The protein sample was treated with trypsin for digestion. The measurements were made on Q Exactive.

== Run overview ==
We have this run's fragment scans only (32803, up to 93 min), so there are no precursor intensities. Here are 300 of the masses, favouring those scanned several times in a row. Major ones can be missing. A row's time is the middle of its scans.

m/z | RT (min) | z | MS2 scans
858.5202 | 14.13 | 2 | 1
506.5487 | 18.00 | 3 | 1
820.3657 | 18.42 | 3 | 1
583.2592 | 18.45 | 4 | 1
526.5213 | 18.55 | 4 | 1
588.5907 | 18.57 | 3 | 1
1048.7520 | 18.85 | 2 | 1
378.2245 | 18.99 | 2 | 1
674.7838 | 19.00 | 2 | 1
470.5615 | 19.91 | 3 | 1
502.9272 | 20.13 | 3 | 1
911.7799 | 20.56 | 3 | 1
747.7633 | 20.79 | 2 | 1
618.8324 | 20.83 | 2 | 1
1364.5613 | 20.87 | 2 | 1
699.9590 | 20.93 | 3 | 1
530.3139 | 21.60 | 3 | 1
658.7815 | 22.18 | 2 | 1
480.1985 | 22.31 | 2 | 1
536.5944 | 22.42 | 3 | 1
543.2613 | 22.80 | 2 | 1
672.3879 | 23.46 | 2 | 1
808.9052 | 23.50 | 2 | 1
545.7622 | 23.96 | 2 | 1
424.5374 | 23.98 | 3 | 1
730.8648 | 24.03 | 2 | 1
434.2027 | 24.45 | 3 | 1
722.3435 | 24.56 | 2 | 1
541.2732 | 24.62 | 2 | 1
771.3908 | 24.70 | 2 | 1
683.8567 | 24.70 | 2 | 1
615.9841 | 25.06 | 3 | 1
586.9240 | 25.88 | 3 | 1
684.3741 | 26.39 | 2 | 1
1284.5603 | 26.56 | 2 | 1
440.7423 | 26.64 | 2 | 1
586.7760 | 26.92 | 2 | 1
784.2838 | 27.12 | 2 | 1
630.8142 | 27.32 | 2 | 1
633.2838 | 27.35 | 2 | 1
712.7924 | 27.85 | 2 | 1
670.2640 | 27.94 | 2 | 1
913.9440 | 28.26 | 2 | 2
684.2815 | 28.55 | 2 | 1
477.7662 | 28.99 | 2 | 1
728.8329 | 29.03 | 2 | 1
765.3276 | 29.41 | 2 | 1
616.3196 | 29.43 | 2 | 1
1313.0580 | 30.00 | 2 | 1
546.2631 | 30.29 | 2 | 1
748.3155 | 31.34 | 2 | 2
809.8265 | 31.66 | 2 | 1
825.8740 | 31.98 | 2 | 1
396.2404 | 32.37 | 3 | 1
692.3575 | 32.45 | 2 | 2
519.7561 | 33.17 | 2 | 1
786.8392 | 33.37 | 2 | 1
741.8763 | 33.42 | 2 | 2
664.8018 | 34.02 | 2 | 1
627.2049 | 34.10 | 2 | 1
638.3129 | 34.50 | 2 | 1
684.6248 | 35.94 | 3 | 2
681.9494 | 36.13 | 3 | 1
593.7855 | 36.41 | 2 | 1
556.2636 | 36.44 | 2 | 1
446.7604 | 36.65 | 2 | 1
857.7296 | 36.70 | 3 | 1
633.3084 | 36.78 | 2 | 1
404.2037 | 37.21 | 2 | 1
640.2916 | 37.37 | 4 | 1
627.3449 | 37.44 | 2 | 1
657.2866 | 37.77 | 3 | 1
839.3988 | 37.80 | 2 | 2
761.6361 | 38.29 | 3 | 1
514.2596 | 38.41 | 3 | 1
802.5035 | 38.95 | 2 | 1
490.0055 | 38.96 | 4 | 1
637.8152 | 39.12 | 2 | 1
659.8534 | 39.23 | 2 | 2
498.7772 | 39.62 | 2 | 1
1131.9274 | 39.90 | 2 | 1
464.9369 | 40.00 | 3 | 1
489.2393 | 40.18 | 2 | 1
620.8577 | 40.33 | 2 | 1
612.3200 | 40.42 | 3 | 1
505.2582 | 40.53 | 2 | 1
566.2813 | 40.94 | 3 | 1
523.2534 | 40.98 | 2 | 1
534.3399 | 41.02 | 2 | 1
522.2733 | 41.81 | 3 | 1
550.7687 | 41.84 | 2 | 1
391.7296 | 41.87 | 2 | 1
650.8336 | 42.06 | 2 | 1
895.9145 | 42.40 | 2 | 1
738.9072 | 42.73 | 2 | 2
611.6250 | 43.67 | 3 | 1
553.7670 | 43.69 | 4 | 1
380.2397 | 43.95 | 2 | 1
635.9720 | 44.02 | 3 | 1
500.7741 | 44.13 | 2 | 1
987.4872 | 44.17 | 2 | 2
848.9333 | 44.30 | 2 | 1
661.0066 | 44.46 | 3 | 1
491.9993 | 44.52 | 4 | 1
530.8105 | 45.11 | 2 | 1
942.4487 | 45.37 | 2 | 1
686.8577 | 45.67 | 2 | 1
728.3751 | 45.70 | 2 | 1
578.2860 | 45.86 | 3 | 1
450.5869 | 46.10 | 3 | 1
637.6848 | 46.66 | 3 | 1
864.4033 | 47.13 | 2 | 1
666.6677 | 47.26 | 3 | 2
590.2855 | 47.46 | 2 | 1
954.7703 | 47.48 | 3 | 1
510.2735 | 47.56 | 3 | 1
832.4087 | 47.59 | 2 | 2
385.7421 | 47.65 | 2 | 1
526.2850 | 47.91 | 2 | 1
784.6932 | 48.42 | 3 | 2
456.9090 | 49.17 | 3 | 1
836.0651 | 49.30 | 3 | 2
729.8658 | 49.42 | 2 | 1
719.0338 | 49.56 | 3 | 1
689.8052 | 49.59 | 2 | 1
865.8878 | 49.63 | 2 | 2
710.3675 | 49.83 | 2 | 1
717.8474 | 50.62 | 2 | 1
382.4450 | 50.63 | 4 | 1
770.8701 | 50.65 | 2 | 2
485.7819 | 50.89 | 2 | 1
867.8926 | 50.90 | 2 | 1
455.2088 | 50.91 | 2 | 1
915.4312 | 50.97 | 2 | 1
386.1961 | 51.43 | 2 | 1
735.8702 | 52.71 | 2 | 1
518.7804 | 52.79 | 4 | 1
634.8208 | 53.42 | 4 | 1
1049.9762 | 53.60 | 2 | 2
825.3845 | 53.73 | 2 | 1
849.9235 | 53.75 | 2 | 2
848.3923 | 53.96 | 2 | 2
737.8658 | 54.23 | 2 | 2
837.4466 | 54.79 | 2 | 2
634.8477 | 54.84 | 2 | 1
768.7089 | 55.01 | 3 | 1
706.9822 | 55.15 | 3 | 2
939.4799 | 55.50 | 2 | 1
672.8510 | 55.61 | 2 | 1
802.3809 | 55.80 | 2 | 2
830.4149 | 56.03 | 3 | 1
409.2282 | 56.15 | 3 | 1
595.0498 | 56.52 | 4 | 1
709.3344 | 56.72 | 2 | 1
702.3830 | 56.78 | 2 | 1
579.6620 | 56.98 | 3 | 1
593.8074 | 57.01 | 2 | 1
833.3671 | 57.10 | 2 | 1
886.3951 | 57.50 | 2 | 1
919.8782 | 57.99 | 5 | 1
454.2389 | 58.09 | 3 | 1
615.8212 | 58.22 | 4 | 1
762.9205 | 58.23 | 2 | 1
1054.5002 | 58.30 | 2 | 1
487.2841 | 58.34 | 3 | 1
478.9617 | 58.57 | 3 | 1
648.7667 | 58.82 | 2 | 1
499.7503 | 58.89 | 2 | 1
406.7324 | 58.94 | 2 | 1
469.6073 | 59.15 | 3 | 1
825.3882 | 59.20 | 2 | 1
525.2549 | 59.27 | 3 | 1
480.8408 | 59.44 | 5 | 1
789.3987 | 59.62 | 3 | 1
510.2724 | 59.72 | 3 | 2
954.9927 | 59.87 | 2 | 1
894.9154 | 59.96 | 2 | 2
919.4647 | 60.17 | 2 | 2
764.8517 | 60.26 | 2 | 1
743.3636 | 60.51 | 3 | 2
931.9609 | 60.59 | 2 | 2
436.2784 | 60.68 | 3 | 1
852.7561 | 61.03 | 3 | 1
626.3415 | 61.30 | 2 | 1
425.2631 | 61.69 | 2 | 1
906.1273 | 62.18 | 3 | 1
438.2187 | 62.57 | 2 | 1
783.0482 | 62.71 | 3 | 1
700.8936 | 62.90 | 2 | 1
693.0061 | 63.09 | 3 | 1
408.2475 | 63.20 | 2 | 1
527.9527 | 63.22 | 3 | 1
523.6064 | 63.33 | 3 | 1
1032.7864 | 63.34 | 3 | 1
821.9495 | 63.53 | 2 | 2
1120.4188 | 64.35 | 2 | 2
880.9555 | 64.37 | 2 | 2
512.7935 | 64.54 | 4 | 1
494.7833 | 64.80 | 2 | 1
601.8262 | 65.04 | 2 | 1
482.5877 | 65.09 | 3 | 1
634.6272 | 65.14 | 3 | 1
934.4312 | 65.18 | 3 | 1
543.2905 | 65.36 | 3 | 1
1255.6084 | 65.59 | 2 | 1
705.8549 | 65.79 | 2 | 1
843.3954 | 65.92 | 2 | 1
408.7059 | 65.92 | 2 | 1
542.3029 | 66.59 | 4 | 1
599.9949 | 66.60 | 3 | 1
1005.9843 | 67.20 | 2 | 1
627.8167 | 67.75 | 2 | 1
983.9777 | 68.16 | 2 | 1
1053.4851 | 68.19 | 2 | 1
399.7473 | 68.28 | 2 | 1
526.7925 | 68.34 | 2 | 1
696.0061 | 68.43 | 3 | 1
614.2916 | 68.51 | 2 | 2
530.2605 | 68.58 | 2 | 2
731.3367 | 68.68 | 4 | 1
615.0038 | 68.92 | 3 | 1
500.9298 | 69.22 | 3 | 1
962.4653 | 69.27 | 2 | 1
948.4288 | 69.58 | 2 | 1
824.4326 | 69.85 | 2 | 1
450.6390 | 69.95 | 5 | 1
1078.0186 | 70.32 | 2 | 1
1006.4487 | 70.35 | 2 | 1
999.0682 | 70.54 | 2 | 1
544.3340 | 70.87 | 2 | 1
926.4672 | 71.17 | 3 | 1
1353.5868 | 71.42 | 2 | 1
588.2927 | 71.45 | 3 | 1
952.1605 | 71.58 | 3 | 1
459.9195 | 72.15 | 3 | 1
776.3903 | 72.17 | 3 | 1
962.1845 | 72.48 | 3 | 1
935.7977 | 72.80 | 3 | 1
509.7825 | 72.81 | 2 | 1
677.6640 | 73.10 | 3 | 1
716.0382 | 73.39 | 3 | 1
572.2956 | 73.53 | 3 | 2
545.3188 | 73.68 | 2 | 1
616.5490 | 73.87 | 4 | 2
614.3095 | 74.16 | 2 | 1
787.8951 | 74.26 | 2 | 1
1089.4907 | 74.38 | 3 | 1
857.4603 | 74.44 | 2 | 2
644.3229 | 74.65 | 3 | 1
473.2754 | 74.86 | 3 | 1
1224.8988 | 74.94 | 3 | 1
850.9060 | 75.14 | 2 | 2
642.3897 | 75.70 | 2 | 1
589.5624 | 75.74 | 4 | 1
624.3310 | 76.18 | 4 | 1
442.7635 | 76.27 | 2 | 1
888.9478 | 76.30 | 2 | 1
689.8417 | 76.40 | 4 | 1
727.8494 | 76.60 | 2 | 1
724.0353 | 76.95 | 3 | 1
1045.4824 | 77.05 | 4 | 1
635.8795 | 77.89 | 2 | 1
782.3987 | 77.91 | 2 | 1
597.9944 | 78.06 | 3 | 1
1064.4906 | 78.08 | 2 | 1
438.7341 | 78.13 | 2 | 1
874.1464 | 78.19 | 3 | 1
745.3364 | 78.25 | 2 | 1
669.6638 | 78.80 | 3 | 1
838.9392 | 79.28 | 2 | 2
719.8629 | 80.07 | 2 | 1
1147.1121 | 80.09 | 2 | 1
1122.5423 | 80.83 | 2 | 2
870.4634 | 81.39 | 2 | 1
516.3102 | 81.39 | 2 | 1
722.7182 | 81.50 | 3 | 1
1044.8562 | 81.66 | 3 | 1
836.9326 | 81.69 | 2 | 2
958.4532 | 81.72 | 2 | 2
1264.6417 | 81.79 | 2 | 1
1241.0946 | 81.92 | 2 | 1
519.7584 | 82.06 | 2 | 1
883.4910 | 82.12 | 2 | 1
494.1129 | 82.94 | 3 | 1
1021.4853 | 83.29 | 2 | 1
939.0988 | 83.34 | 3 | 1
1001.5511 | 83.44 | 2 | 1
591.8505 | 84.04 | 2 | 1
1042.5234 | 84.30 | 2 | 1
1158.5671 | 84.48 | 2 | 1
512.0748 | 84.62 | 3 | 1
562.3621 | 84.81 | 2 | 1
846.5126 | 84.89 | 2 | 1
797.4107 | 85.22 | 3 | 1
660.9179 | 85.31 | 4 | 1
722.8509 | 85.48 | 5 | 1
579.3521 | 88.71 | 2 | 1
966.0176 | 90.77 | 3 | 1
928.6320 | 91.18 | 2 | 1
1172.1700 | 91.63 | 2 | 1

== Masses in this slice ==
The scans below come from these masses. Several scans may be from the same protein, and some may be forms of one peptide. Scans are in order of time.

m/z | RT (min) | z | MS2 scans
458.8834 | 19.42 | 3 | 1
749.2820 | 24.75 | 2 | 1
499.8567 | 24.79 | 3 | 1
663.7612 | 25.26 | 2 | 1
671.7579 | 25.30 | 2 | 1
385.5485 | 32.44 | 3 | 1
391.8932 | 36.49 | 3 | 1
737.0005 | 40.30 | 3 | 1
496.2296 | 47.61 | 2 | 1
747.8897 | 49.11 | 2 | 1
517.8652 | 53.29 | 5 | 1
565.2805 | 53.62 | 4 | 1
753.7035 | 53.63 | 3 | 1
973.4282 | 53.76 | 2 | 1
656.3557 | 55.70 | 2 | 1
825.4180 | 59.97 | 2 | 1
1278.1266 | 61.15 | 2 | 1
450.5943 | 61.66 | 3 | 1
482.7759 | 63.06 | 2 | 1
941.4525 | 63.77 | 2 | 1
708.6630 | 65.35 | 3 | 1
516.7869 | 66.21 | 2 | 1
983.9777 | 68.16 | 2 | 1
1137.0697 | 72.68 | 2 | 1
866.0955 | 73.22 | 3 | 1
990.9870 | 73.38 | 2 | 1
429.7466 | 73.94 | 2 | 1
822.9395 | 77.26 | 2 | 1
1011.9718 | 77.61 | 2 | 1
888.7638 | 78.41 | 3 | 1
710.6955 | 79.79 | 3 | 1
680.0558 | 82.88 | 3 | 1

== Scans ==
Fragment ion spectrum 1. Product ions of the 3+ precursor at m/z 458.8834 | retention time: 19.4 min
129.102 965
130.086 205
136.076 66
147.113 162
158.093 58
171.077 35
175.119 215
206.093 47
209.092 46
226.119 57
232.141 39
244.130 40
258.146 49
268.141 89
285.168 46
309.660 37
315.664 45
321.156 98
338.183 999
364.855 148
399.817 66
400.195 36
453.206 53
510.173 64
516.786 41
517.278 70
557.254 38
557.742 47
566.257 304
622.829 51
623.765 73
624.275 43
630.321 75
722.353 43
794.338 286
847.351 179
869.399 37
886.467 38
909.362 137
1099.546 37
Assignment: KDQRPC[Carbamidomethyl]HDYR
Certainty: 0.99
Ions assigned: {"136.076": "Imm-Y", "158.093": "y1-NH3", "175.119": "y1", "226.119": "b2-H2O", "244.130": "b2", "285.168": "internal QR", "321.156": "y2-NH3", "338.183": "y2", "400.195": "internal DQR", "453.206": "y3", "510.173": "internal PC[Carbamidomethyl]HD", "557.254": "y8-H2O(2+)", "557.742": "y8-NH3(2+)", "566.257": "y8(2+)", "623.765": "y9(2+)", "847.351": "y6"}

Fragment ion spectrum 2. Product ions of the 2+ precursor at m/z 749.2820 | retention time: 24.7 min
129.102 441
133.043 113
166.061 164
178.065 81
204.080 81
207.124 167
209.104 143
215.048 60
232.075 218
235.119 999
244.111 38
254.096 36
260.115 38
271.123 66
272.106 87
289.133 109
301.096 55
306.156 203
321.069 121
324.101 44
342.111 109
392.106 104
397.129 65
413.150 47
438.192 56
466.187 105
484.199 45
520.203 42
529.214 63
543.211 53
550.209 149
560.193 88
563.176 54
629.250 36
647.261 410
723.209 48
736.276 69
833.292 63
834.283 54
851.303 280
Assignment: KC[Carbamidomethyl]C[Carbamidomethyl]ATDDPHAC[Carbamidomethyl]Y
Certainty: 0.99
Ions assigned: {"133.043": "Imm-C(cam)", "271.123": "b2-H2O", "272.106": "b2-NH3", "289.133": "b2", "306.156": "internal PHA", "324.101": "y2-H2O", "342.111": "y2", "392.106": "internal C[Carbamidomethyl]C[Carbamidomethyl]A", "413.150": "y3", "466.187": "internal PHAC[Carbamidomethyl]", "520.203": "b4", "543.211": "b9(2+)", "550.209": "y4", "647.261": "y5", "736.276": "b6", "833.292": "b7-H2O", "834.283": "b7-NH3", "851.303": "b7"}

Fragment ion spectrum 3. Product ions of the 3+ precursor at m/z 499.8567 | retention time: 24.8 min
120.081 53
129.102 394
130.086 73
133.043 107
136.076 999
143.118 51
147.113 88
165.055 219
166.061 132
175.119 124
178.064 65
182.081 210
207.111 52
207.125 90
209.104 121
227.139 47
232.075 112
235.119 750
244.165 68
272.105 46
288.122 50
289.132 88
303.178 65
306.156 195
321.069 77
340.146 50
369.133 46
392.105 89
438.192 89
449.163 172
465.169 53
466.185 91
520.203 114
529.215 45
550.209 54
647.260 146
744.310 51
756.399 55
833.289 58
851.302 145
The same neutral mass as scan 2, in a different charge state and at about the same time. Recurring here: scan 2's b2, b4, b7, y4 and y5.
Assignment: KC[Carbamidomethyl]C[Carbamidomethyl]ATDDPHAC[Carbamidomethyl]Y
Certainty: 0.99
Ions assigned: {"133.043": "Imm-C(cam)", "136.076": "Imm-Y", "182.081": "y1", "272.105": "b2-NH3", "288.122": "internal ATD", "289.132": "b2", "306.156": "internal PHA", "369.133": "internal HAC[Carbamidomethyl]", "392.105": "internal C[Carbamidomethyl]C[Carbamidomethyl]A", "449.163": "b3", "466.185": "internal PHAC[Carbamidomethyl]", "520.203": "b4", "550.209": "y4", "647.260": "y5", "833.289": "b7-H2O", "851.302": "b7"}

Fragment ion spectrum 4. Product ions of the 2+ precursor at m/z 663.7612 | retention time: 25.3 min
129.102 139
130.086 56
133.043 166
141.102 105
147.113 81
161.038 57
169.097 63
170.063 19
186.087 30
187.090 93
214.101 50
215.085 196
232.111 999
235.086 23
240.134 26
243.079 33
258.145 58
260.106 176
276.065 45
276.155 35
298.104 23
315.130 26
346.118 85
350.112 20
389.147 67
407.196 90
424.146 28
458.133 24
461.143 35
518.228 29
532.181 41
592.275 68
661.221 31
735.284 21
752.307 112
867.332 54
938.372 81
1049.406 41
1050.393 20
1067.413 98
Assignment: C[Carbamidomethyl]VEADC[Carbamidomethyl]GQMEK
Certainty: 0.99
Ions assigned: {"129.102": "y1-H2O", "130.086": "y1-NH3", "133.043": "a1", "147.113": "y1", "186.087": "internal GQ", "232.111": "a2", "258.145": "y2-H2O", "260.106": "b2", "276.065": "internal DC[Carbamidomethyl]", "276.155": "y2", "346.118": "internal C[Carbamidomethyl]GQ", "389.147": "b3", "407.196": "y3", "461.143": "internal DC[Carbamidomethyl]GQ", "518.228": "y4-NH3", "592.275": "y5", "735.284": "y6-NH3", "752.307": "y6", "867.332": "y7", "938.372": "y8", "1049.406": "y9-H2O", "1050.393": "y9-NH3", "1067.413": "y9"}

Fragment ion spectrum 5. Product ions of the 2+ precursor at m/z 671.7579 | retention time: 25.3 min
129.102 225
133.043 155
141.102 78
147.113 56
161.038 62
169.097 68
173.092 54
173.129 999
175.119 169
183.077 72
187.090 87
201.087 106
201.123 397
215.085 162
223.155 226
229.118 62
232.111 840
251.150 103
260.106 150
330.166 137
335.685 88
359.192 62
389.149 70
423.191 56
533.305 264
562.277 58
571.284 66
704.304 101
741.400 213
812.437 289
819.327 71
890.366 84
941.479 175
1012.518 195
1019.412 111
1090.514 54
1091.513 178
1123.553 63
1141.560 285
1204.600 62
Relative to scan 4, the neutral mass is about 15.99 Da heavier. Shared peaks include that scan's b2, b3 and y1. Moved by the same mass: that scan's y3 to 423.191.
Assignment: C[Carbamidomethyl]VEADC[Carbamidomethyl]GQM[Oxidation]EK
Certainty: 0.90
Ions assigned: {"129.102": "y1-H2O", "133.043": "a1", "147.113": "y1", "232.111": "a2", "260.106": "b2", "359.192": "y3-CH4SO", "389.149": "b3", "423.191": "y3", "704.304": "y6-CH4SO", "819.327": "y7-CH4SO", "890.366": "y8-CH4SO", "1019.412": "y9-CH4SO"}

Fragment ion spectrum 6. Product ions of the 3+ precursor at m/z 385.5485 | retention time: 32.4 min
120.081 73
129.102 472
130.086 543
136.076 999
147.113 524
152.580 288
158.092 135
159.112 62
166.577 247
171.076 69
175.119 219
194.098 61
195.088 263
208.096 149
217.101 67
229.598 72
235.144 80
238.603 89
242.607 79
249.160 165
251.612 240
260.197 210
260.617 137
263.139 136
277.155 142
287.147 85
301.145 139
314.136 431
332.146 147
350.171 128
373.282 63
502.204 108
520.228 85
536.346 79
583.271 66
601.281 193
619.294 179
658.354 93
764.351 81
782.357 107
Assignment: HGHTSVYLIK
Certainty: 0.99
Ions assigned: {"129.102": "y1-H2O", "130.086": "y1-NH3", "136.076": "Imm-Y", "147.113": "y1", "166.577": "b3(2+)", "195.088": "b2", "208.096": "b4-H2O(2+)", "217.101": "b4(2+)", "235.144": "internal VY-CO", "249.160": "internal YL-CO", "251.612": "b5-H2O(2+)", "260.197": "y2", "260.617": "b5(2+)", "263.139": "internal VY", "277.155": "internal YL", "301.145": "b6-H2O(2+)", "314.136": "b3-H2O", "332.146": "b3", "350.171": "internal SVY", "373.282": "y3", "520.228": "b5", "536.346": "y4", "601.281": "b6-H2O", "619.294": "b6", "764.351": "b7-H2O", "782.357": "b7"}

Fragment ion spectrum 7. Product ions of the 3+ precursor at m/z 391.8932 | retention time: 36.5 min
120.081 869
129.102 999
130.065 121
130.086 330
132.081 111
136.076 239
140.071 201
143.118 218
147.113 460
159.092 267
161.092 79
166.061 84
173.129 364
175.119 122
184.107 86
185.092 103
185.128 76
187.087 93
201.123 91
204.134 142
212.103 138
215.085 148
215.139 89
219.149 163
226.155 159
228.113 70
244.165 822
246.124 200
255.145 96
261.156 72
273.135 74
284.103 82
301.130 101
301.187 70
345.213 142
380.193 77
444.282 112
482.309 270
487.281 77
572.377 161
Assignment: QTVSWKVTPK
Certainty: 0.95
Ions assigned: {"129.102": "y1-H2O", "130.086": "y1-NH3", "147.113": "y1", "159.092": "Imm-W", "212.103": "b2-H2O", "226.155": "y2-H2O", "244.165": "y2", "301.187": "a3", "345.213": "y3", "444.282": "y4", "572.377": "y5"}

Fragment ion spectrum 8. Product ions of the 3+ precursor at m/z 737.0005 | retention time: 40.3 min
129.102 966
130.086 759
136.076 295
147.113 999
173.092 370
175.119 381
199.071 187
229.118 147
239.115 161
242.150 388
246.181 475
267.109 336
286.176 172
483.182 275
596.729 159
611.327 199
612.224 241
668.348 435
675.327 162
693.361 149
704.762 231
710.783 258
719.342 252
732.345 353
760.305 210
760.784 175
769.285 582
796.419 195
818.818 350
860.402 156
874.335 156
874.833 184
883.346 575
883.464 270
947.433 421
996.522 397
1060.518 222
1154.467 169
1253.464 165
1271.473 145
Assignment: DTEHEEGNEETHEVEVVVK
Certainty: 0.99
Ions assigned: {"129.102": "y1-H2O", "130.086": "y1-NH3", "147.113": "y1", "199.071": "b2-H2O", "229.118": "internal EV", "239.115": "internal TH", "246.181": "y2", "267.109": "internal EH", "483.182": "b4", "612.224": "b5", "704.762": "b12(2+)", "769.285": "b13(2+)", "818.818": "b14(2+)", "874.335": "b15-H2O(2+)", "874.833": "b15-NH3(2+)", "883.346": "b15(2+)", "1253.464": "b11-H2O", "1271.473": "b11"}
Probable co-eluting peptide: TALQLSQGPAGQM[Oxidation]R/2 at m/z 737.38, with b2 173.092, y1 175.119, b3 286.176, y6 675.327, y7 732.345, y8 860.402, y9 947.433, y10 1060.518

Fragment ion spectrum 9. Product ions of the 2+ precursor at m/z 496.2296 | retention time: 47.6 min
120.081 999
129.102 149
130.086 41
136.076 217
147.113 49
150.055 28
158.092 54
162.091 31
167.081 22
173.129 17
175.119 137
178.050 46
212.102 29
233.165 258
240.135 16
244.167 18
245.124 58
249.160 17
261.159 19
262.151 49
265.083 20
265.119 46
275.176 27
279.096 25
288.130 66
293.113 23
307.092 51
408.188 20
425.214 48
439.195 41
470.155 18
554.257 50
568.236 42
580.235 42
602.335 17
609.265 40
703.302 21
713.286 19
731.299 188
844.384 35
Assignment: not identified

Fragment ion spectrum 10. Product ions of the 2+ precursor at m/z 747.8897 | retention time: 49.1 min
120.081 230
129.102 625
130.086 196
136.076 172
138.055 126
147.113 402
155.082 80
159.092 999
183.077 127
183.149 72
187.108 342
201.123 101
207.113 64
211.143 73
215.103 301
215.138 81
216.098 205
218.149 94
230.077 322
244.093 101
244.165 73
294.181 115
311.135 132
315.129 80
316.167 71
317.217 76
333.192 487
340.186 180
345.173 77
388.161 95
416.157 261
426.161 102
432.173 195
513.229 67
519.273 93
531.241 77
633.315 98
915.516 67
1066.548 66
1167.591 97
Assignment: DVITTDKEEVAFK
Certainty: 0.90
Ions assigned: {"120.081": "Imm-F", "129.102": "y1-H2O", "130.086": "y1-NH3", "147.113": "y1", "187.108": "a2", "215.103": "b2", "294.181": "y2", "1066.548": "y9", "1167.591": "y10"}

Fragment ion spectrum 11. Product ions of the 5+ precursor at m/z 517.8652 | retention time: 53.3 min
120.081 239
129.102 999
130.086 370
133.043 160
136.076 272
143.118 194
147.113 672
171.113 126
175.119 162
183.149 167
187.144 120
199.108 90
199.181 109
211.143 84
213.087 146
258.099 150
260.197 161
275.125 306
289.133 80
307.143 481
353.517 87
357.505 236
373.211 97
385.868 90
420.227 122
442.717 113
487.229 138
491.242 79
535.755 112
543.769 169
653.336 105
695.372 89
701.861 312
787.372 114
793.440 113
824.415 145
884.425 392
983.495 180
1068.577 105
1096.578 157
Assignment: HHKDDKPDLPPFARPEADVLC[Carbamidomethyl]K
Certainty: 0.90
Ions assigned: {"120.081": "Imm-F", "129.102": "y1-H2O", "130.086": "y1-NH3", "133.043": "Imm-C(cam)", "147.113": "y1", "275.125": "b2", "289.133": "y2-H2O", "307.143": "y2", "420.227": "y3", "487.229": "b8(2+)", "543.769": "b9(2+)", "653.336": "y11(2+)", "701.861": "y12(2+)"}

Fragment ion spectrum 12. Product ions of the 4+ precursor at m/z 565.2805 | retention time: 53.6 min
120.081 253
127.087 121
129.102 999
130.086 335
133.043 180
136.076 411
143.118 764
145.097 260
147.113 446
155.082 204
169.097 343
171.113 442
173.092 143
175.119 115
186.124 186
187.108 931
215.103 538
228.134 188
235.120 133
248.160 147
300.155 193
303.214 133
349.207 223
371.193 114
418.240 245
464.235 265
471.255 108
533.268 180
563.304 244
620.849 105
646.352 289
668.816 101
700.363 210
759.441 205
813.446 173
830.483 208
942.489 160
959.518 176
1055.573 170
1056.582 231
Assignment: VDVQATDC[Carbamidomethyl]EGKLELHVDTTK
Certainty: 0.99
Ions assigned: {"129.102": "y1-H2O", "130.086": "y1-NH3", "133.043": "Imm-C(cam)", "147.113": "y1", "187.108": "a2", "215.103": "b2", "248.160": "y2", "349.207": "y3", "464.235": "y4", "563.304": "y5", "620.849": "y11(2+)", "700.363": "y6", "813.446": "y7", "942.489": "y8", "1055.573": "y9"}

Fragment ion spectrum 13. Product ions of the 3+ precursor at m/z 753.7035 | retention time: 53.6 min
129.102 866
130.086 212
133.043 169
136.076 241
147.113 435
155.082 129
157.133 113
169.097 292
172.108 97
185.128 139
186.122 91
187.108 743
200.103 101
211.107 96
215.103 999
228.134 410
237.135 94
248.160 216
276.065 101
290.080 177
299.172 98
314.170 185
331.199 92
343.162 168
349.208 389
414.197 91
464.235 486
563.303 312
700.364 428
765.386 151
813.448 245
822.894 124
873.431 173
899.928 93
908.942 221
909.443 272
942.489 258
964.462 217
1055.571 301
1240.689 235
Assignment: VDVQATDC[Carbamidomethyl]EGKLELHVDTTK as its M+1 isotope
Certainty: 0.99
Ions assigned: {"129.102": "y1-H2O", "130.086": "y1-NH3", "133.043": "Imm-C(cam)", "147.113": "y1", "172.108": "internal QA-CO", "186.122": "internal GK", "187.108": "a2", "200.103": "internal QA", "215.103": "b2", "228.134": "internal VQ", "237.135": "internal HV", "248.160": "y2", "276.065": "internal DC[Carbamidomethyl]", "290.080": "internal C[Carbamidomethyl]E", "299.172": "internal VQA", "314.170": "b3", "331.199": "y3-H2O", "343.162": "internal DVQ", "349.208": "y3", "414.197": "internal DVQA", "464.235": "y4", "563.303": "y5", "700.364": "y6", "765.386": "y13(2+)", "813.448": "y7", "822.894": "y14(2+)", "899.928": "y16-H2O(2+)", "908.942": "y16(2+)", "909.443": "y16(2+) 13C", "942.489": "y8", "964.462": "y17-NH3(2+)", "1055.571": "y9", "1240.689": "y11"}

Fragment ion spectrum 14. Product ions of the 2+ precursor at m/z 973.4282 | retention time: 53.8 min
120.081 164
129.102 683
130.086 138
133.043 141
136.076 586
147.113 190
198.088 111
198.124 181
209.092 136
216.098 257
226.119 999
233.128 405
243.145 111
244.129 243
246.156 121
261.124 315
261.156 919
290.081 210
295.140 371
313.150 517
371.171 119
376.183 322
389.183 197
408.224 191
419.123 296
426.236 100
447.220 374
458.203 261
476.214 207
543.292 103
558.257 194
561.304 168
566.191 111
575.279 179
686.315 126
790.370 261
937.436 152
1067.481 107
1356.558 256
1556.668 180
Assignment: YPQSIC[Carbamidomethyl]EEFSQQADNK as its M+2 isotope
Certainty: 0.99
Ions assigned: {"120.081": "Imm-F", "129.102": "y1-H2O", "130.086": "y1-NH3", "133.043": "Imm-C(cam)", "136.076": "Imm-Y", "147.113": "y1", "198.088": "internal QS-H2O", "198.124": "internal PQ-CO", "216.098": "internal QS", "226.119": "internal PQ", "233.128": "a2", "243.145": "y2-H2O", "244.129": "y2-NH3", "261.124": "b2", "261.156": "y2", "290.081": "internal C[Carbamidomethyl]E", "295.140": "internal PQS-H2O", "313.150": "internal PQS", "371.171": "b3-H2O", "376.183": "y3", "389.183": "b3", "419.123": "internal C[Carbamidomethyl]EE", "426.236": "internal PQSI", "447.220": "y4", "458.203": "b4-H2O", "476.214": "b4", "558.257": "y5-NH3", "566.191": "internal C[Carbamidomethyl]EEF", "575.279": "y5", "686.315": "y6-NH3", "790.370": "y7", "937.436": "y8"}

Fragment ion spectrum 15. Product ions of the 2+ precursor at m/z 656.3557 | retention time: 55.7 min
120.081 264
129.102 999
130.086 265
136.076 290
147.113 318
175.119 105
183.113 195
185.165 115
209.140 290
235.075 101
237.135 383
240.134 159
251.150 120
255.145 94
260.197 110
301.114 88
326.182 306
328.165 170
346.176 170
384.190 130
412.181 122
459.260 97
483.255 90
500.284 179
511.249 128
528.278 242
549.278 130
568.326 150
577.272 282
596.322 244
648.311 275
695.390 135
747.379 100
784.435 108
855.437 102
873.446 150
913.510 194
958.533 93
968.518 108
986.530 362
Assignment: KEGNVPFTLHVA
Certainty: 0.80
Ions assigned: {"120.081": "Imm-F", "240.134": "b2-H2O", "301.114": "internal EGN", "326.182": "y3", "328.165": "internal PFT-H2O", "346.176": "internal PFT", "412.181": "b4-NH3", "459.260": "internal PFTL", "500.284": "a5", "511.249": "b5-NH3", "528.278": "b5", "596.322": "internal PFTLH", "695.390": "internal PFTLHV", "784.435": "y7", "855.437": "b8-H2O", "873.446": "b8", "958.533": "a9", "968.518": "b9-H2O", "986.530": "b9"}

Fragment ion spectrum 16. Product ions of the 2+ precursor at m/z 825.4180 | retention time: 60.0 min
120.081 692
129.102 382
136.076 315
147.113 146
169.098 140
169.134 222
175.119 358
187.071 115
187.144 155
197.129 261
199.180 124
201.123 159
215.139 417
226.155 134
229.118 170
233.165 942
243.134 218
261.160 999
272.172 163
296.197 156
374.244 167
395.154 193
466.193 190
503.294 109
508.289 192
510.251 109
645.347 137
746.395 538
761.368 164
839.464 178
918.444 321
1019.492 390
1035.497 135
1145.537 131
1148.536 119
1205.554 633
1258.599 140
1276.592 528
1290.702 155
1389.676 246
Assignment: FLLAGETGDTHGLYR
Certainty: 0.99
Ions assigned: {"120.081": "Imm-F", "136.076": "Imm-Y", "175.119": "y1", "187.071": "internal GE", "233.165": "a2", "261.160": "b2", "374.244": "b3", "508.289": "y4", "510.251": "y9(2+)", "645.347": "y5", "746.395": "y6", "918.444": "y8", "1019.492": "y9", "1148.536": "y10", "1205.554": "y11", "1276.592": "y12", "1389.676": "y13"}

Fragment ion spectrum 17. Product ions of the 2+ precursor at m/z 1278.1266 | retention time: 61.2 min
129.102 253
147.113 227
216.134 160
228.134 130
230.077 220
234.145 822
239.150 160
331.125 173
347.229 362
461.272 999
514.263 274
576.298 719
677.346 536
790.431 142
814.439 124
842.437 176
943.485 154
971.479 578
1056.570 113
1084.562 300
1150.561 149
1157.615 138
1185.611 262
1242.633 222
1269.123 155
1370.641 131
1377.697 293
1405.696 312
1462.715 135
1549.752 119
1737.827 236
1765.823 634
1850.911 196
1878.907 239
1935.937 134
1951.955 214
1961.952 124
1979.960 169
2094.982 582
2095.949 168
Assignment: VREEGTGLELTGYGSSEITN[Deamidated]NLSK
Certainty: 0.90
Could also be: VREEGTGLELTGYGSSEITNN[Deamidated]LSK (0.10)
The peaks do not settle the modification site.
Ions assigned under the best match: {"129.102": "y1-H2O", "147.113": "y1", "216.134": "y2-H2O", "228.134": "internal NL", "230.077": "internal N[Deamidated]N", "234.145": "y2", "239.150": "b2-NH3", "331.125": "internal TN[Deamidated]N", "347.229": "y3", "461.272": "y4", "514.263": "b4", "576.298": "y5", "677.346": "y6", "790.431": "y7", "814.439": "a8", "842.437": "b8", "943.485": "a9", "971.479": "b9", "1056.570": "a10", "1084.562": "b10", "1150.561": "y11", "1157.615": "a11", "1185.611": "b11", "1242.633": "b12", "1269.123": "parent-H2O(2+)", "1370.641": "y13", "1377.697": "a13", "1405.696": "b13", "1462.715": "b14", "1549.752": "b15", "1737.827": "a17", "1765.823": "b17", "1850.911": "a18", "1878.907": "b18", "1951.955": "a19", "1961.952": "b19-H2O", "1979.960": "b19", "2094.982": "b20"}

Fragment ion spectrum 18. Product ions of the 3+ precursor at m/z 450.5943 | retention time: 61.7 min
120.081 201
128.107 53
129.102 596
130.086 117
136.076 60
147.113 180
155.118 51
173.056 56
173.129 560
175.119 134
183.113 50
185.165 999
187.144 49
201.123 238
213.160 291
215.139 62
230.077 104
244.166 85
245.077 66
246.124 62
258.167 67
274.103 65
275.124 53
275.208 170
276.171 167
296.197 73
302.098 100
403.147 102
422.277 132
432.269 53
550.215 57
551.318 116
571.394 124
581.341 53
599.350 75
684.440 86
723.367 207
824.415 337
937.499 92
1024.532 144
Assignment: LVLSLTGDEFKK
Certainty: 0.99
Ions assigned: {"120.081": "Imm-F", "129.102": "y1-H2O", "130.086": "y1-NH3", "147.113": "y1", "173.056": "internal GD", "173.129": "internal LS-CO", "183.113": "internal LS-H2O", "185.165": "a2", "187.144": "internal LT-CO", "201.123": "internal LS", "213.160": "b2", "215.139": "internal LT", "245.077": "internal DE", "274.103": "internal TGD", "275.208": "y2", "276.171": "internal FK", "302.098": "internal GDE", "403.147": "internal TGDE", "422.277": "y3", "551.318": "y4", "723.367": "y6", "824.415": "y7", "937.499": "y8", "1024.532": "y9"}

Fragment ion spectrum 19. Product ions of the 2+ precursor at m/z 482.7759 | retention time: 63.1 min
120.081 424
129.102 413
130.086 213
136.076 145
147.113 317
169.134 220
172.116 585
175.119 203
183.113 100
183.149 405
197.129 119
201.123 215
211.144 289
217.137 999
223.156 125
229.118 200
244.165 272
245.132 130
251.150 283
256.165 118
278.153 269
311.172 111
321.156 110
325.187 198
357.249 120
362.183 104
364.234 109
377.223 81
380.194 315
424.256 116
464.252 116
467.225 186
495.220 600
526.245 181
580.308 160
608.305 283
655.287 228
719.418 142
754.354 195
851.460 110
Assignment: IDELHLPK
Certainty: 0.90
Ions assigned: {"129.102": "y1-H2O", "130.086": "y1-NH3", "147.113": "y1", "201.123": "a2", "229.118": "b2", "244.165": "y2", "357.249": "y3", "580.308": "a5", "608.305": "b5", "851.460": "y7"}

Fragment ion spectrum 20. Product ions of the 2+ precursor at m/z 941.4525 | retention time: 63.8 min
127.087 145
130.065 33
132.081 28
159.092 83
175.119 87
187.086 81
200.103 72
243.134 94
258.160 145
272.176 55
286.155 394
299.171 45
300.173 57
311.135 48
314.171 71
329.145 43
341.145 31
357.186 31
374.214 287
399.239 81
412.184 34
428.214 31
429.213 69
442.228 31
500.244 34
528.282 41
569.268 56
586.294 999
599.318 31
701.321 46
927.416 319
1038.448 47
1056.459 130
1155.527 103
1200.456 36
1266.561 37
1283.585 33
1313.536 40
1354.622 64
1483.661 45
Assignment: VWLEAQVEPEDPDQAR
Certainty: 0.99
Ions assigned: {"159.092": "Imm-W", "175.119": "y1", "200.103": "internal AQ", "243.134": "internal LE", "258.160": "a2", "272.176": "internal WL-CO", "286.155": "b2", "299.171": "internal AQV", "300.173": "internal WL", "311.135": "internal EAQ-H2O", "314.171": "internal LEA", "329.145": "internal EAQ", "341.145": "internal PDQ", "357.186": "y3-NH3", "374.214": "y3", "399.239": "b3", "412.184": "internal PDQA", "428.214": "internal EAQV", "429.213": "internal WLE", "442.228": "internal LEAQ", "528.282": "b4", "569.268": "y5-NH3", "586.294": "y5", "599.318": "b5", "701.321": "y6", "927.416": "y8", "1038.448": "y9-H2O", "1056.459": "y9", "1155.527": "y10", "1266.561": "y11-NH3", "1283.585": "y11", "1354.622": "y12", "1483.661": "y13"}

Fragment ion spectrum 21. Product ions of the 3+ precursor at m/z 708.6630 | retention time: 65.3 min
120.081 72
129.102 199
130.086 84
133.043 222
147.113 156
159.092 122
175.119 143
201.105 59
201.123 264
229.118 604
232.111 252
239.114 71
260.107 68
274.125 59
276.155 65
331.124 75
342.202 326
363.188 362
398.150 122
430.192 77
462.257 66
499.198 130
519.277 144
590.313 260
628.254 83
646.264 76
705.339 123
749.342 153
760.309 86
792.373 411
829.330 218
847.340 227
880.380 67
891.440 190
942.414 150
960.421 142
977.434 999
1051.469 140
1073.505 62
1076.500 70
Assignment: MEHTFNSLLC[Carbamidomethyl]VSDAGVSEK
Certainty: 0.99
Ions assigned: {"120.081": "Imm-F", "129.102": "y1-H2O", "130.086": "y1-NH3", "133.043": "Imm-C(cam)", "147.113": "y1", "201.123": "internal SL", "232.111": "internal C[Carbamidomethyl]V-CO", "239.114": "internal HT", "260.107": "internal C[Carbamidomethyl]V", "276.155": "y2", "331.124": "internal SDAG", "363.188": "y3", "398.150": "b3", "462.257": "y4", "499.198": "b4", "519.277": "y5", "590.313": "y6", "628.254": "b5-H2O", "646.264": "b5", "705.339": "y7", "760.309": "b6", "792.373": "y8", "829.330": "b7-H2O", "847.340": "b7", "891.440": "y9", "942.414": "b8-H2O", "960.421": "b8", "1051.469": "y10", "1073.505": "b9"}

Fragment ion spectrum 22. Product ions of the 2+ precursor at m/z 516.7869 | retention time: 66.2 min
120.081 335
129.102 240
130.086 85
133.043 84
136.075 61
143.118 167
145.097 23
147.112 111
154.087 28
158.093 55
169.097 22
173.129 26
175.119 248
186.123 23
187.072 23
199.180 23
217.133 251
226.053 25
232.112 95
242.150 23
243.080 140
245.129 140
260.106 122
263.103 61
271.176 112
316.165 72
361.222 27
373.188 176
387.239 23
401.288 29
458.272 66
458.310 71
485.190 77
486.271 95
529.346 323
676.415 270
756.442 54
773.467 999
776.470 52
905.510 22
Assignment: VC[Carbamidomethyl]PFAGIIR
Certainty: 0.99
Ions assigned: {"120.081": "Imm-F", "133.043": "Imm-C(cam)", "158.093": "y1-NH3", "175.119": "y1", "217.133": "internal PF-CO", "232.112": "a2", "242.150": "internal AGI", "245.129": "internal PF", "260.106": "b2", "271.176": "y2-NH3", "316.165": "internal PFA", "373.188": "internal PFAG", "387.239": "y7(2+)", "401.288": "y3", "458.310": "y4", "486.271": "internal PFAGI", "529.346": "y5", "676.415": "y6", "756.442": "y7-NH3", "773.467": "y7"}

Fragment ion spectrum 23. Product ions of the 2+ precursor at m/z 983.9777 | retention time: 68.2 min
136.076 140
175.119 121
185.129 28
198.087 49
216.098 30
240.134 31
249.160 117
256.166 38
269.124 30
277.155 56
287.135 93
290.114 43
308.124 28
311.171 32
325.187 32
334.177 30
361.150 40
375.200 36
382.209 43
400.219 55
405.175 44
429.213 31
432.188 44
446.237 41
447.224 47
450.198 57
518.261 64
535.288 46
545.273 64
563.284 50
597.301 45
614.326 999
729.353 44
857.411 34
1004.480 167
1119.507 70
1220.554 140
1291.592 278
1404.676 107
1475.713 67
Assignment: LYGSAAIATDFQDPAAAER
Certainty: 0.99
Ions assigned: {"136.076": "Imm-Y", "175.119": "y1", "185.129": "internal AI", "198.087": "internal GSA-H2O", "216.098": "internal GSA", "240.134": "internal PAA", "249.160": "a2", "256.166": "internal AAI", "277.155": "b2", "287.135": "y2-NH3", "290.114": "internal YGS-H2O", "308.124": "internal YGS", "311.171": "internal PAAA", "334.177": "b3", "375.200": "y3", "429.213": "y4-NH3", "446.237": "y4", "535.288": "a6", "545.273": "b6-H2O", "563.284": "b6", "597.301": "y6-NH3", "614.326": "y6", "729.353": "y7", "857.411": "y8", "1004.480": "y9", "1119.507": "y10", "1220.554": "y11", "1291.592": "y12", "1404.676": "y13", "1475.713": "y14"}

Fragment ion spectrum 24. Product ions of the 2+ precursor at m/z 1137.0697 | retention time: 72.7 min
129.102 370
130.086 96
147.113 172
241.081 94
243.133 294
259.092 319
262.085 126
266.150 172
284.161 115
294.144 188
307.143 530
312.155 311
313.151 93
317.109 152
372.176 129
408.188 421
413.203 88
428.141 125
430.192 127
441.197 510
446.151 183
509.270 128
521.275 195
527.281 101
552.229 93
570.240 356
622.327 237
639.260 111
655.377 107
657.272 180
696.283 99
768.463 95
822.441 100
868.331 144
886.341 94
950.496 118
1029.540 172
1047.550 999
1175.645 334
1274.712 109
Assignment: [Gln->pyro-Glu]-QSLEESGGDLVKPGASLTLTC[Carbamidomethyl]K
Certainty: 0.99
Ions assigned: {"129.102": "y1-H2O", "130.086": "y1-NH3", "147.113": "y1", "241.081": "internal EE-H2O", "243.133": "internal LE", "259.092": "internal EE", "262.085": "internal TC[Carbamidomethyl]", "284.161": "a3", "294.144": "b3-H2O", "307.143": "y2", "312.155": "b3", "313.151": "internal PGAS", "317.109": "internal SGGD", "372.176": "internal LEE", "408.188": "y3", "413.203": "a4", "441.197": "b4", "521.275": "y4", "527.281": "internal PGASLT", "552.229": "b5-H2O", "570.240": "b5", "622.327": "y5", "639.260": "b6-H2O", "657.272": "b6", "696.283": "b7-H2O", "822.441": "y7", "868.331": "b9-H2O", "886.341": "b9", "950.496": "y9", "1029.540": "y10-H2O", "1047.550": "y10", "1175.645": "y11", "1274.712": "y12"}

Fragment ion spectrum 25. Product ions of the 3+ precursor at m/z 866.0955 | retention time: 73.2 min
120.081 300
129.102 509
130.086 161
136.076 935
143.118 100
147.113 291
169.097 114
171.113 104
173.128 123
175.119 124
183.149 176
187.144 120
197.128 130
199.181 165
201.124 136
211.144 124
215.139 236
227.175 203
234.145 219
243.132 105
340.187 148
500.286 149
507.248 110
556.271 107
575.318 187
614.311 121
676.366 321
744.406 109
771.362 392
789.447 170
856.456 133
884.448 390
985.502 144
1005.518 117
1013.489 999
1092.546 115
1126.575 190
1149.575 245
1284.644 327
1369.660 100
Assignment: [Acetyl]-VREEGTGLELTGYGSSEITNNLSK
Certainty: 0.85
Ions assigned: {"129.102": "y1-H2O", "130.086": "y1-NH3", "136.076": "Imm-Y", "143.118": "internal GL-CO", "147.113": "y1", "171.113": "internal GL", "173.128": "internal LS-CO", "187.144": "internal LT-CO", "197.128": "internal LT-H2O", "201.124": "internal LS", "215.139": "internal LT", "234.145": "y2", "243.132": "internal LE", "507.248": "b9(2+)", "556.271": "b4", "575.318": "y5", "614.311": "b11(2+)", "676.366": "y6", "771.362": "b7", "789.447": "y7", "856.456": "a8", "884.448": "b8", "985.502": "a9", "1005.518": "y9", "1013.489": "b9", "1092.546": "y10", "1126.575": "b10", "1149.575": "y11", "1284.644": "b12", "1369.660": "y13"}

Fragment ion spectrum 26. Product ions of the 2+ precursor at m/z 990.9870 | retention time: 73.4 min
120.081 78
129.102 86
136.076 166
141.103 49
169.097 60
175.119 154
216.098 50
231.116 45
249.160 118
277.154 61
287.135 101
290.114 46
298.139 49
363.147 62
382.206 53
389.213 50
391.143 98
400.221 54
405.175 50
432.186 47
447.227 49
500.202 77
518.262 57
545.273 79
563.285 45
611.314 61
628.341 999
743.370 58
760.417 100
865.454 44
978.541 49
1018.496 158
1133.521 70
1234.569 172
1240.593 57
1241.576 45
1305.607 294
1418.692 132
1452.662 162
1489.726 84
Against scan 23, the neutral mass is about 14.02 Da heavier. Shared peaks include that scan's b2, b6 and y1. Shifted by that mass: scan 23's y3 to 389.213, y6 to 628.341, y7 to 743.370, y9 to 1018.496, y10 to 1133.521.
Assignment: LYGSAAIATDFQDPAAAE[Methyl]R
Certainty: 0.85
Ions assigned: {"120.081": "Imm-F", "136.076": "Imm-Y", "141.103": "internal PA-CO", "169.097": "internal PA", "175.119": "y1", "216.098": "internal GSA", "249.160": "a2", "277.154": "b2", "287.135": "internal GSAA", "389.213": "y3", "545.273": "b6-H2O", "563.285": "b6", "611.314": "y6-NH3", "628.341": "y6", "743.370": "y7", "1018.496": "y9", "1133.521": "y10", "1234.569": "y11", "1305.607": "y12", "1418.692": "y13", "1489.726": "y14"}

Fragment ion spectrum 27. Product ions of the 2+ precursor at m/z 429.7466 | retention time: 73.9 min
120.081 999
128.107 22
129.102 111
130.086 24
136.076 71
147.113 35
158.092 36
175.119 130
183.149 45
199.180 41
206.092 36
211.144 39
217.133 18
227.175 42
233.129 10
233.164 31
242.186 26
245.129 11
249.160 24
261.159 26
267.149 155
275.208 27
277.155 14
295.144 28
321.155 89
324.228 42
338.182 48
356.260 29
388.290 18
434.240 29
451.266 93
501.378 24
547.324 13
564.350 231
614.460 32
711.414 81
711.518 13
Assignment: FLHSNIK
Certainty: 0.25
Ions assigned: {"120.081": "Imm-F", "129.102": "y1-H2O", "130.086": "y1-NH3", "147.113": "y1", "233.164": "a2", "242.186": "y2-H2O", "261.159": "b2", "338.182": "internal LHS", "711.414": "y6"}

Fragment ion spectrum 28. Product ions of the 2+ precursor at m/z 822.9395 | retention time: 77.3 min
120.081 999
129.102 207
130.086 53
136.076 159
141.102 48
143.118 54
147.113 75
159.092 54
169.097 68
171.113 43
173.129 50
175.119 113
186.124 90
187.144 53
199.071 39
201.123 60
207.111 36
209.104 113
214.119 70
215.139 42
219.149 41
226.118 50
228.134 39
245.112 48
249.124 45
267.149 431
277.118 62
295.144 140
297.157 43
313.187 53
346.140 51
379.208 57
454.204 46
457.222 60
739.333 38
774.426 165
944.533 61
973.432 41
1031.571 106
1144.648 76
Assignment: LSNN[Deamidated]ALSGLPQAVFGR
Certainty: 0.70
Could also be: LSN[Deamidated]NALSGLPQAVFGR (0.05)
Ions assigned under the best match: {"120.081": "Imm-F", "143.118": "internal GL-CO", "171.113": "internal GL", "173.129": "a2", "175.119": "y1", "201.123": "b2", "226.118": "internal PQ", "297.157": "b3-H2O", "379.208": "y3", "774.426": "y7", "944.533": "y9", "1031.571": "y10", "1144.648": "y11"}

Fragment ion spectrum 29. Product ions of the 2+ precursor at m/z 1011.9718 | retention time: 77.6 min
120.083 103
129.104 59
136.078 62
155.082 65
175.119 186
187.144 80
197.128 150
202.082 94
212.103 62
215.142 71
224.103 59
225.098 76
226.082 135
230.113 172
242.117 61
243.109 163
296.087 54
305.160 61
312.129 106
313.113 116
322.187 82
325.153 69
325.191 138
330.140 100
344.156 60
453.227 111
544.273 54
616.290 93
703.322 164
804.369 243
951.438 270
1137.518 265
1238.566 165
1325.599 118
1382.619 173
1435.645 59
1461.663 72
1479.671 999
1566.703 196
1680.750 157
Assignment: LTQNSPGSTWFTSYMFR
Certainty: 0.99
Ions assigned: {"120.083": "Imm-F", "136.078": "Imm-Y", "155.082": "internal PG", "175.119": "y1", "187.144": "a2", "197.128": "b2-H2O", "202.082": "internal NS", "212.103": "internal TQ-H2O", "215.142": "b2", "230.113": "internal TQ", "243.109": "internal QN", "305.160": "y2-NH3", "312.129": "internal QNS-H2O", "322.187": "y2", "325.191": "b3-H2O", "330.140": "internal QNS", "344.156": "internal TQN", "453.227": "y3", "544.273": "b5", "616.290": "y4", "703.322": "y5", "804.369": "y6", "951.438": "y7", "1137.518": "y8", "1238.566": "y9", "1325.599": "y10", "1382.619": "y11", "1461.663": "y12-H2O", "1479.671": "y12", "1566.703": "y13", "1680.750": "y14"}

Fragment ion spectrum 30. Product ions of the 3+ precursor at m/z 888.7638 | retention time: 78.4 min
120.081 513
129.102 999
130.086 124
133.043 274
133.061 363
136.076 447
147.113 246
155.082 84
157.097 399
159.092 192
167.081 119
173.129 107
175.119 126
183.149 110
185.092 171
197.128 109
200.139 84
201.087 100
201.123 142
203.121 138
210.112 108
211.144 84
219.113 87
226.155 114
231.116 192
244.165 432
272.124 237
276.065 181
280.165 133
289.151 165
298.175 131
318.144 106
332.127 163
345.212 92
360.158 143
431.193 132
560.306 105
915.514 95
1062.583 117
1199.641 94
Assignment: GVDC[Carbamidomethyl]PSLATYVDWHFLLESQTPK as its M+1 isotope
Certainty: 0.90
Ions assigned: {"120.081": "Imm-F", "129.102": "a2", "130.086": "y1-NH3", "133.043": "Imm-C(cam)", "136.076": "Imm-Y", "147.113": "y1", "157.097": "b2", "159.092": "Imm-W", "167.081": "internal PS-H2O", "173.129": "internal SL-CO", "185.092": "internal PS", "201.123": "internal SL", "226.155": "y2-H2O", "244.165": "y2", "272.124": "b3", "276.065": "internal DC[Carbamidomethyl]", "280.165": "internal PSL-H2O", "298.175": "internal PSL", "345.212": "y3", "560.306": "y5", "915.514": "y8", "1062.583": "y9", "1199.641": "y10"}

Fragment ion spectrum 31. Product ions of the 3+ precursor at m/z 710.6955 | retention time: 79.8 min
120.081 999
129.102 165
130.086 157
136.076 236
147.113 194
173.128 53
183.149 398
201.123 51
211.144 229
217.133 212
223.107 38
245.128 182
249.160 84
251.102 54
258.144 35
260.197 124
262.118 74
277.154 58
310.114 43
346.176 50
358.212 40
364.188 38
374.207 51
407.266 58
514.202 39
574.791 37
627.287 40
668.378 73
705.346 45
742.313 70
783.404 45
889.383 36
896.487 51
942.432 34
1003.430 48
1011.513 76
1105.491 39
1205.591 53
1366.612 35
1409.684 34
Assignment: FPLYSLGFGHDLDFNFLK
Certainty: 0.99
Ions assigned: {"120.081": "Imm-F", "129.102": "y1-H2O", "130.086": "y1-NH3", "136.076": "Imm-Y", "147.113": "y1", "173.128": "internal SL-CO", "183.149": "internal PL-CO", "201.123": "internal SL", "211.144": "internal PL", "217.133": "a2", "223.107": "internal YS-CO", "245.128": "b2", "249.160": "internal LY-CO", "251.102": "internal YS", "258.144": "internal SLG", "260.197": "y2", "262.118": "internal FN", "277.154": "internal LY", "310.114": "internal GHD", "346.176": "internal LYS-H2O", "358.212": "b3", "364.188": "internal LYS", "374.207": "internal PLY", "407.266": "y3", "574.791": "y9(2+)", "668.378": "y5", "705.346": "y12(2+)", "783.404": "y6", "896.487": "y7", "1011.513": "y8", "1205.591": "y10", "1409.684": "y12"}

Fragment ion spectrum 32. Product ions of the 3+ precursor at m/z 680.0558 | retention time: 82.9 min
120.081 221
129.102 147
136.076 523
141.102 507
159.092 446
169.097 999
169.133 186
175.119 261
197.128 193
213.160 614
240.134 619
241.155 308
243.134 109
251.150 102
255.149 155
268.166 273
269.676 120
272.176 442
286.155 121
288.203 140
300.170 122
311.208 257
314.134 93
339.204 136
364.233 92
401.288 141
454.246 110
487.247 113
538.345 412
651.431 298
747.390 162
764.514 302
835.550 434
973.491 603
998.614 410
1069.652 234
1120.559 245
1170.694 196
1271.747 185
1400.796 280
Assignment: APAVWIETTAYALLHILR
Certainty: 0.99
Ions assigned: {"136.076": "Imm-Y", "141.102": "a2", "159.092": "Imm-W", "169.097": "b2", "175.119": "y1", "240.134": "b3", "243.134": "internal IE", "251.150": "internal LH", "268.166": "internal PAV", "269.676": "y4(2+)", "272.176": "internal WI-CO", "286.155": "internal VW", "288.203": "y2", "300.170": "internal WI", "311.208": "a4", "339.204": "b4", "364.233": "internal LLH", "401.288": "y3", "454.246": "internal PAVW", "538.345": "y4", "651.431": "y5", "764.514": "y6", "835.550": "y7", "998.614": "y8", "1069.652": "y9", "1170.694": "y10", "1271.747": "y11", "1400.796": "y12"}

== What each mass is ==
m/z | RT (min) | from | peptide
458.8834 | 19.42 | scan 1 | KDQRPC[Carbamidomethyl]HDYR
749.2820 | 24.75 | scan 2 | KC[Carbamidomethyl]C[Carbamidomethyl]ATDDPHAC[Carbamidomethyl]Y
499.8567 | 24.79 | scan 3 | KC[Carbamidomethyl]C[Carbamidomethyl]ATDDPHAC[Carbamidomethyl]Y
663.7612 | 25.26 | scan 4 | C[Carbamidomethyl]VEADC[Carbamidomethyl]GQMEK
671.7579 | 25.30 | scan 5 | C[Carbamidomethyl]VEADC[Carbamidomethyl]GQM[Oxidation]EK
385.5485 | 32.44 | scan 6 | HGHTSVYLIK
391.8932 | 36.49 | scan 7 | QTVSWKVTPK
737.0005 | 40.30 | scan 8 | DTEHEEGNEETHEVEVVVK
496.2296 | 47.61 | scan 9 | unknown
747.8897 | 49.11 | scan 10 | DVITTDKEEVAFK
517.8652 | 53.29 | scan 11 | HHKDDKPDLPPFARPEADVLC[Carbamidomethyl]K
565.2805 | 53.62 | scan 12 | VDVQATDC[Carbamidomethyl]EGKLELHVDTTK
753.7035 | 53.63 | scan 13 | VDVQATDC[Carbamidomethyl]EGKLELHVDTTK as its M+1 isotope
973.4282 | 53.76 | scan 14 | YPQSIC[Carbamidomethyl]EEFSQQADNK as its M+2 isotope
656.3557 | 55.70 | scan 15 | KEGNVPFTLHVA (uncertain)
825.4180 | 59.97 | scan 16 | FLLAGETGDTHGLYR
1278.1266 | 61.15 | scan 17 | VREEGTGLELTGYGSSEITN[Deamidated]NLSK (site uncertain)
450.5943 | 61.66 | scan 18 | LVLSLTGDEFKK
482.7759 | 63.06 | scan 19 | IDELHLPK
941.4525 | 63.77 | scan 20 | VWLEAQVEPEDPDQAR
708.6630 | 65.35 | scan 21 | MEHTFNSLLC[Carbamidomethyl]VSDAGVSEK
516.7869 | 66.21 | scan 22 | VC[Carbamidomethyl]PFAGIIR
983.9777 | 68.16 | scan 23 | LYGSAAIATDFQDPAAAER
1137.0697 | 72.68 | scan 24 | [Gln->pyro-Glu]-QSLEESGGDLVKPGASLTLTC[Carbamidomethyl]K
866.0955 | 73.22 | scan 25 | [Acetyl]-VREEGTGLELTGYGSSEITNNLSK
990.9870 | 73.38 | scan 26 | LYGSAAIATDFQDPAAAE[Methyl]R
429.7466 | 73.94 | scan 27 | FLHSNIK (only a guess)
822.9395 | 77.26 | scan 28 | LSNN[Deamidated]ALSGLPQAVFGR (uncertain)
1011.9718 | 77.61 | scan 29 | LTQNSPGSTWFTSYMFR
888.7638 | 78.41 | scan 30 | GVDC[Carbamidomethyl]PSLATYVDWHFLLESQTPK as its M+1 isotope
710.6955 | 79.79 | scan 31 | FPLYSLGFGHDLDFNFLK
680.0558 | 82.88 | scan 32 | APAVWIETTAYALLHILR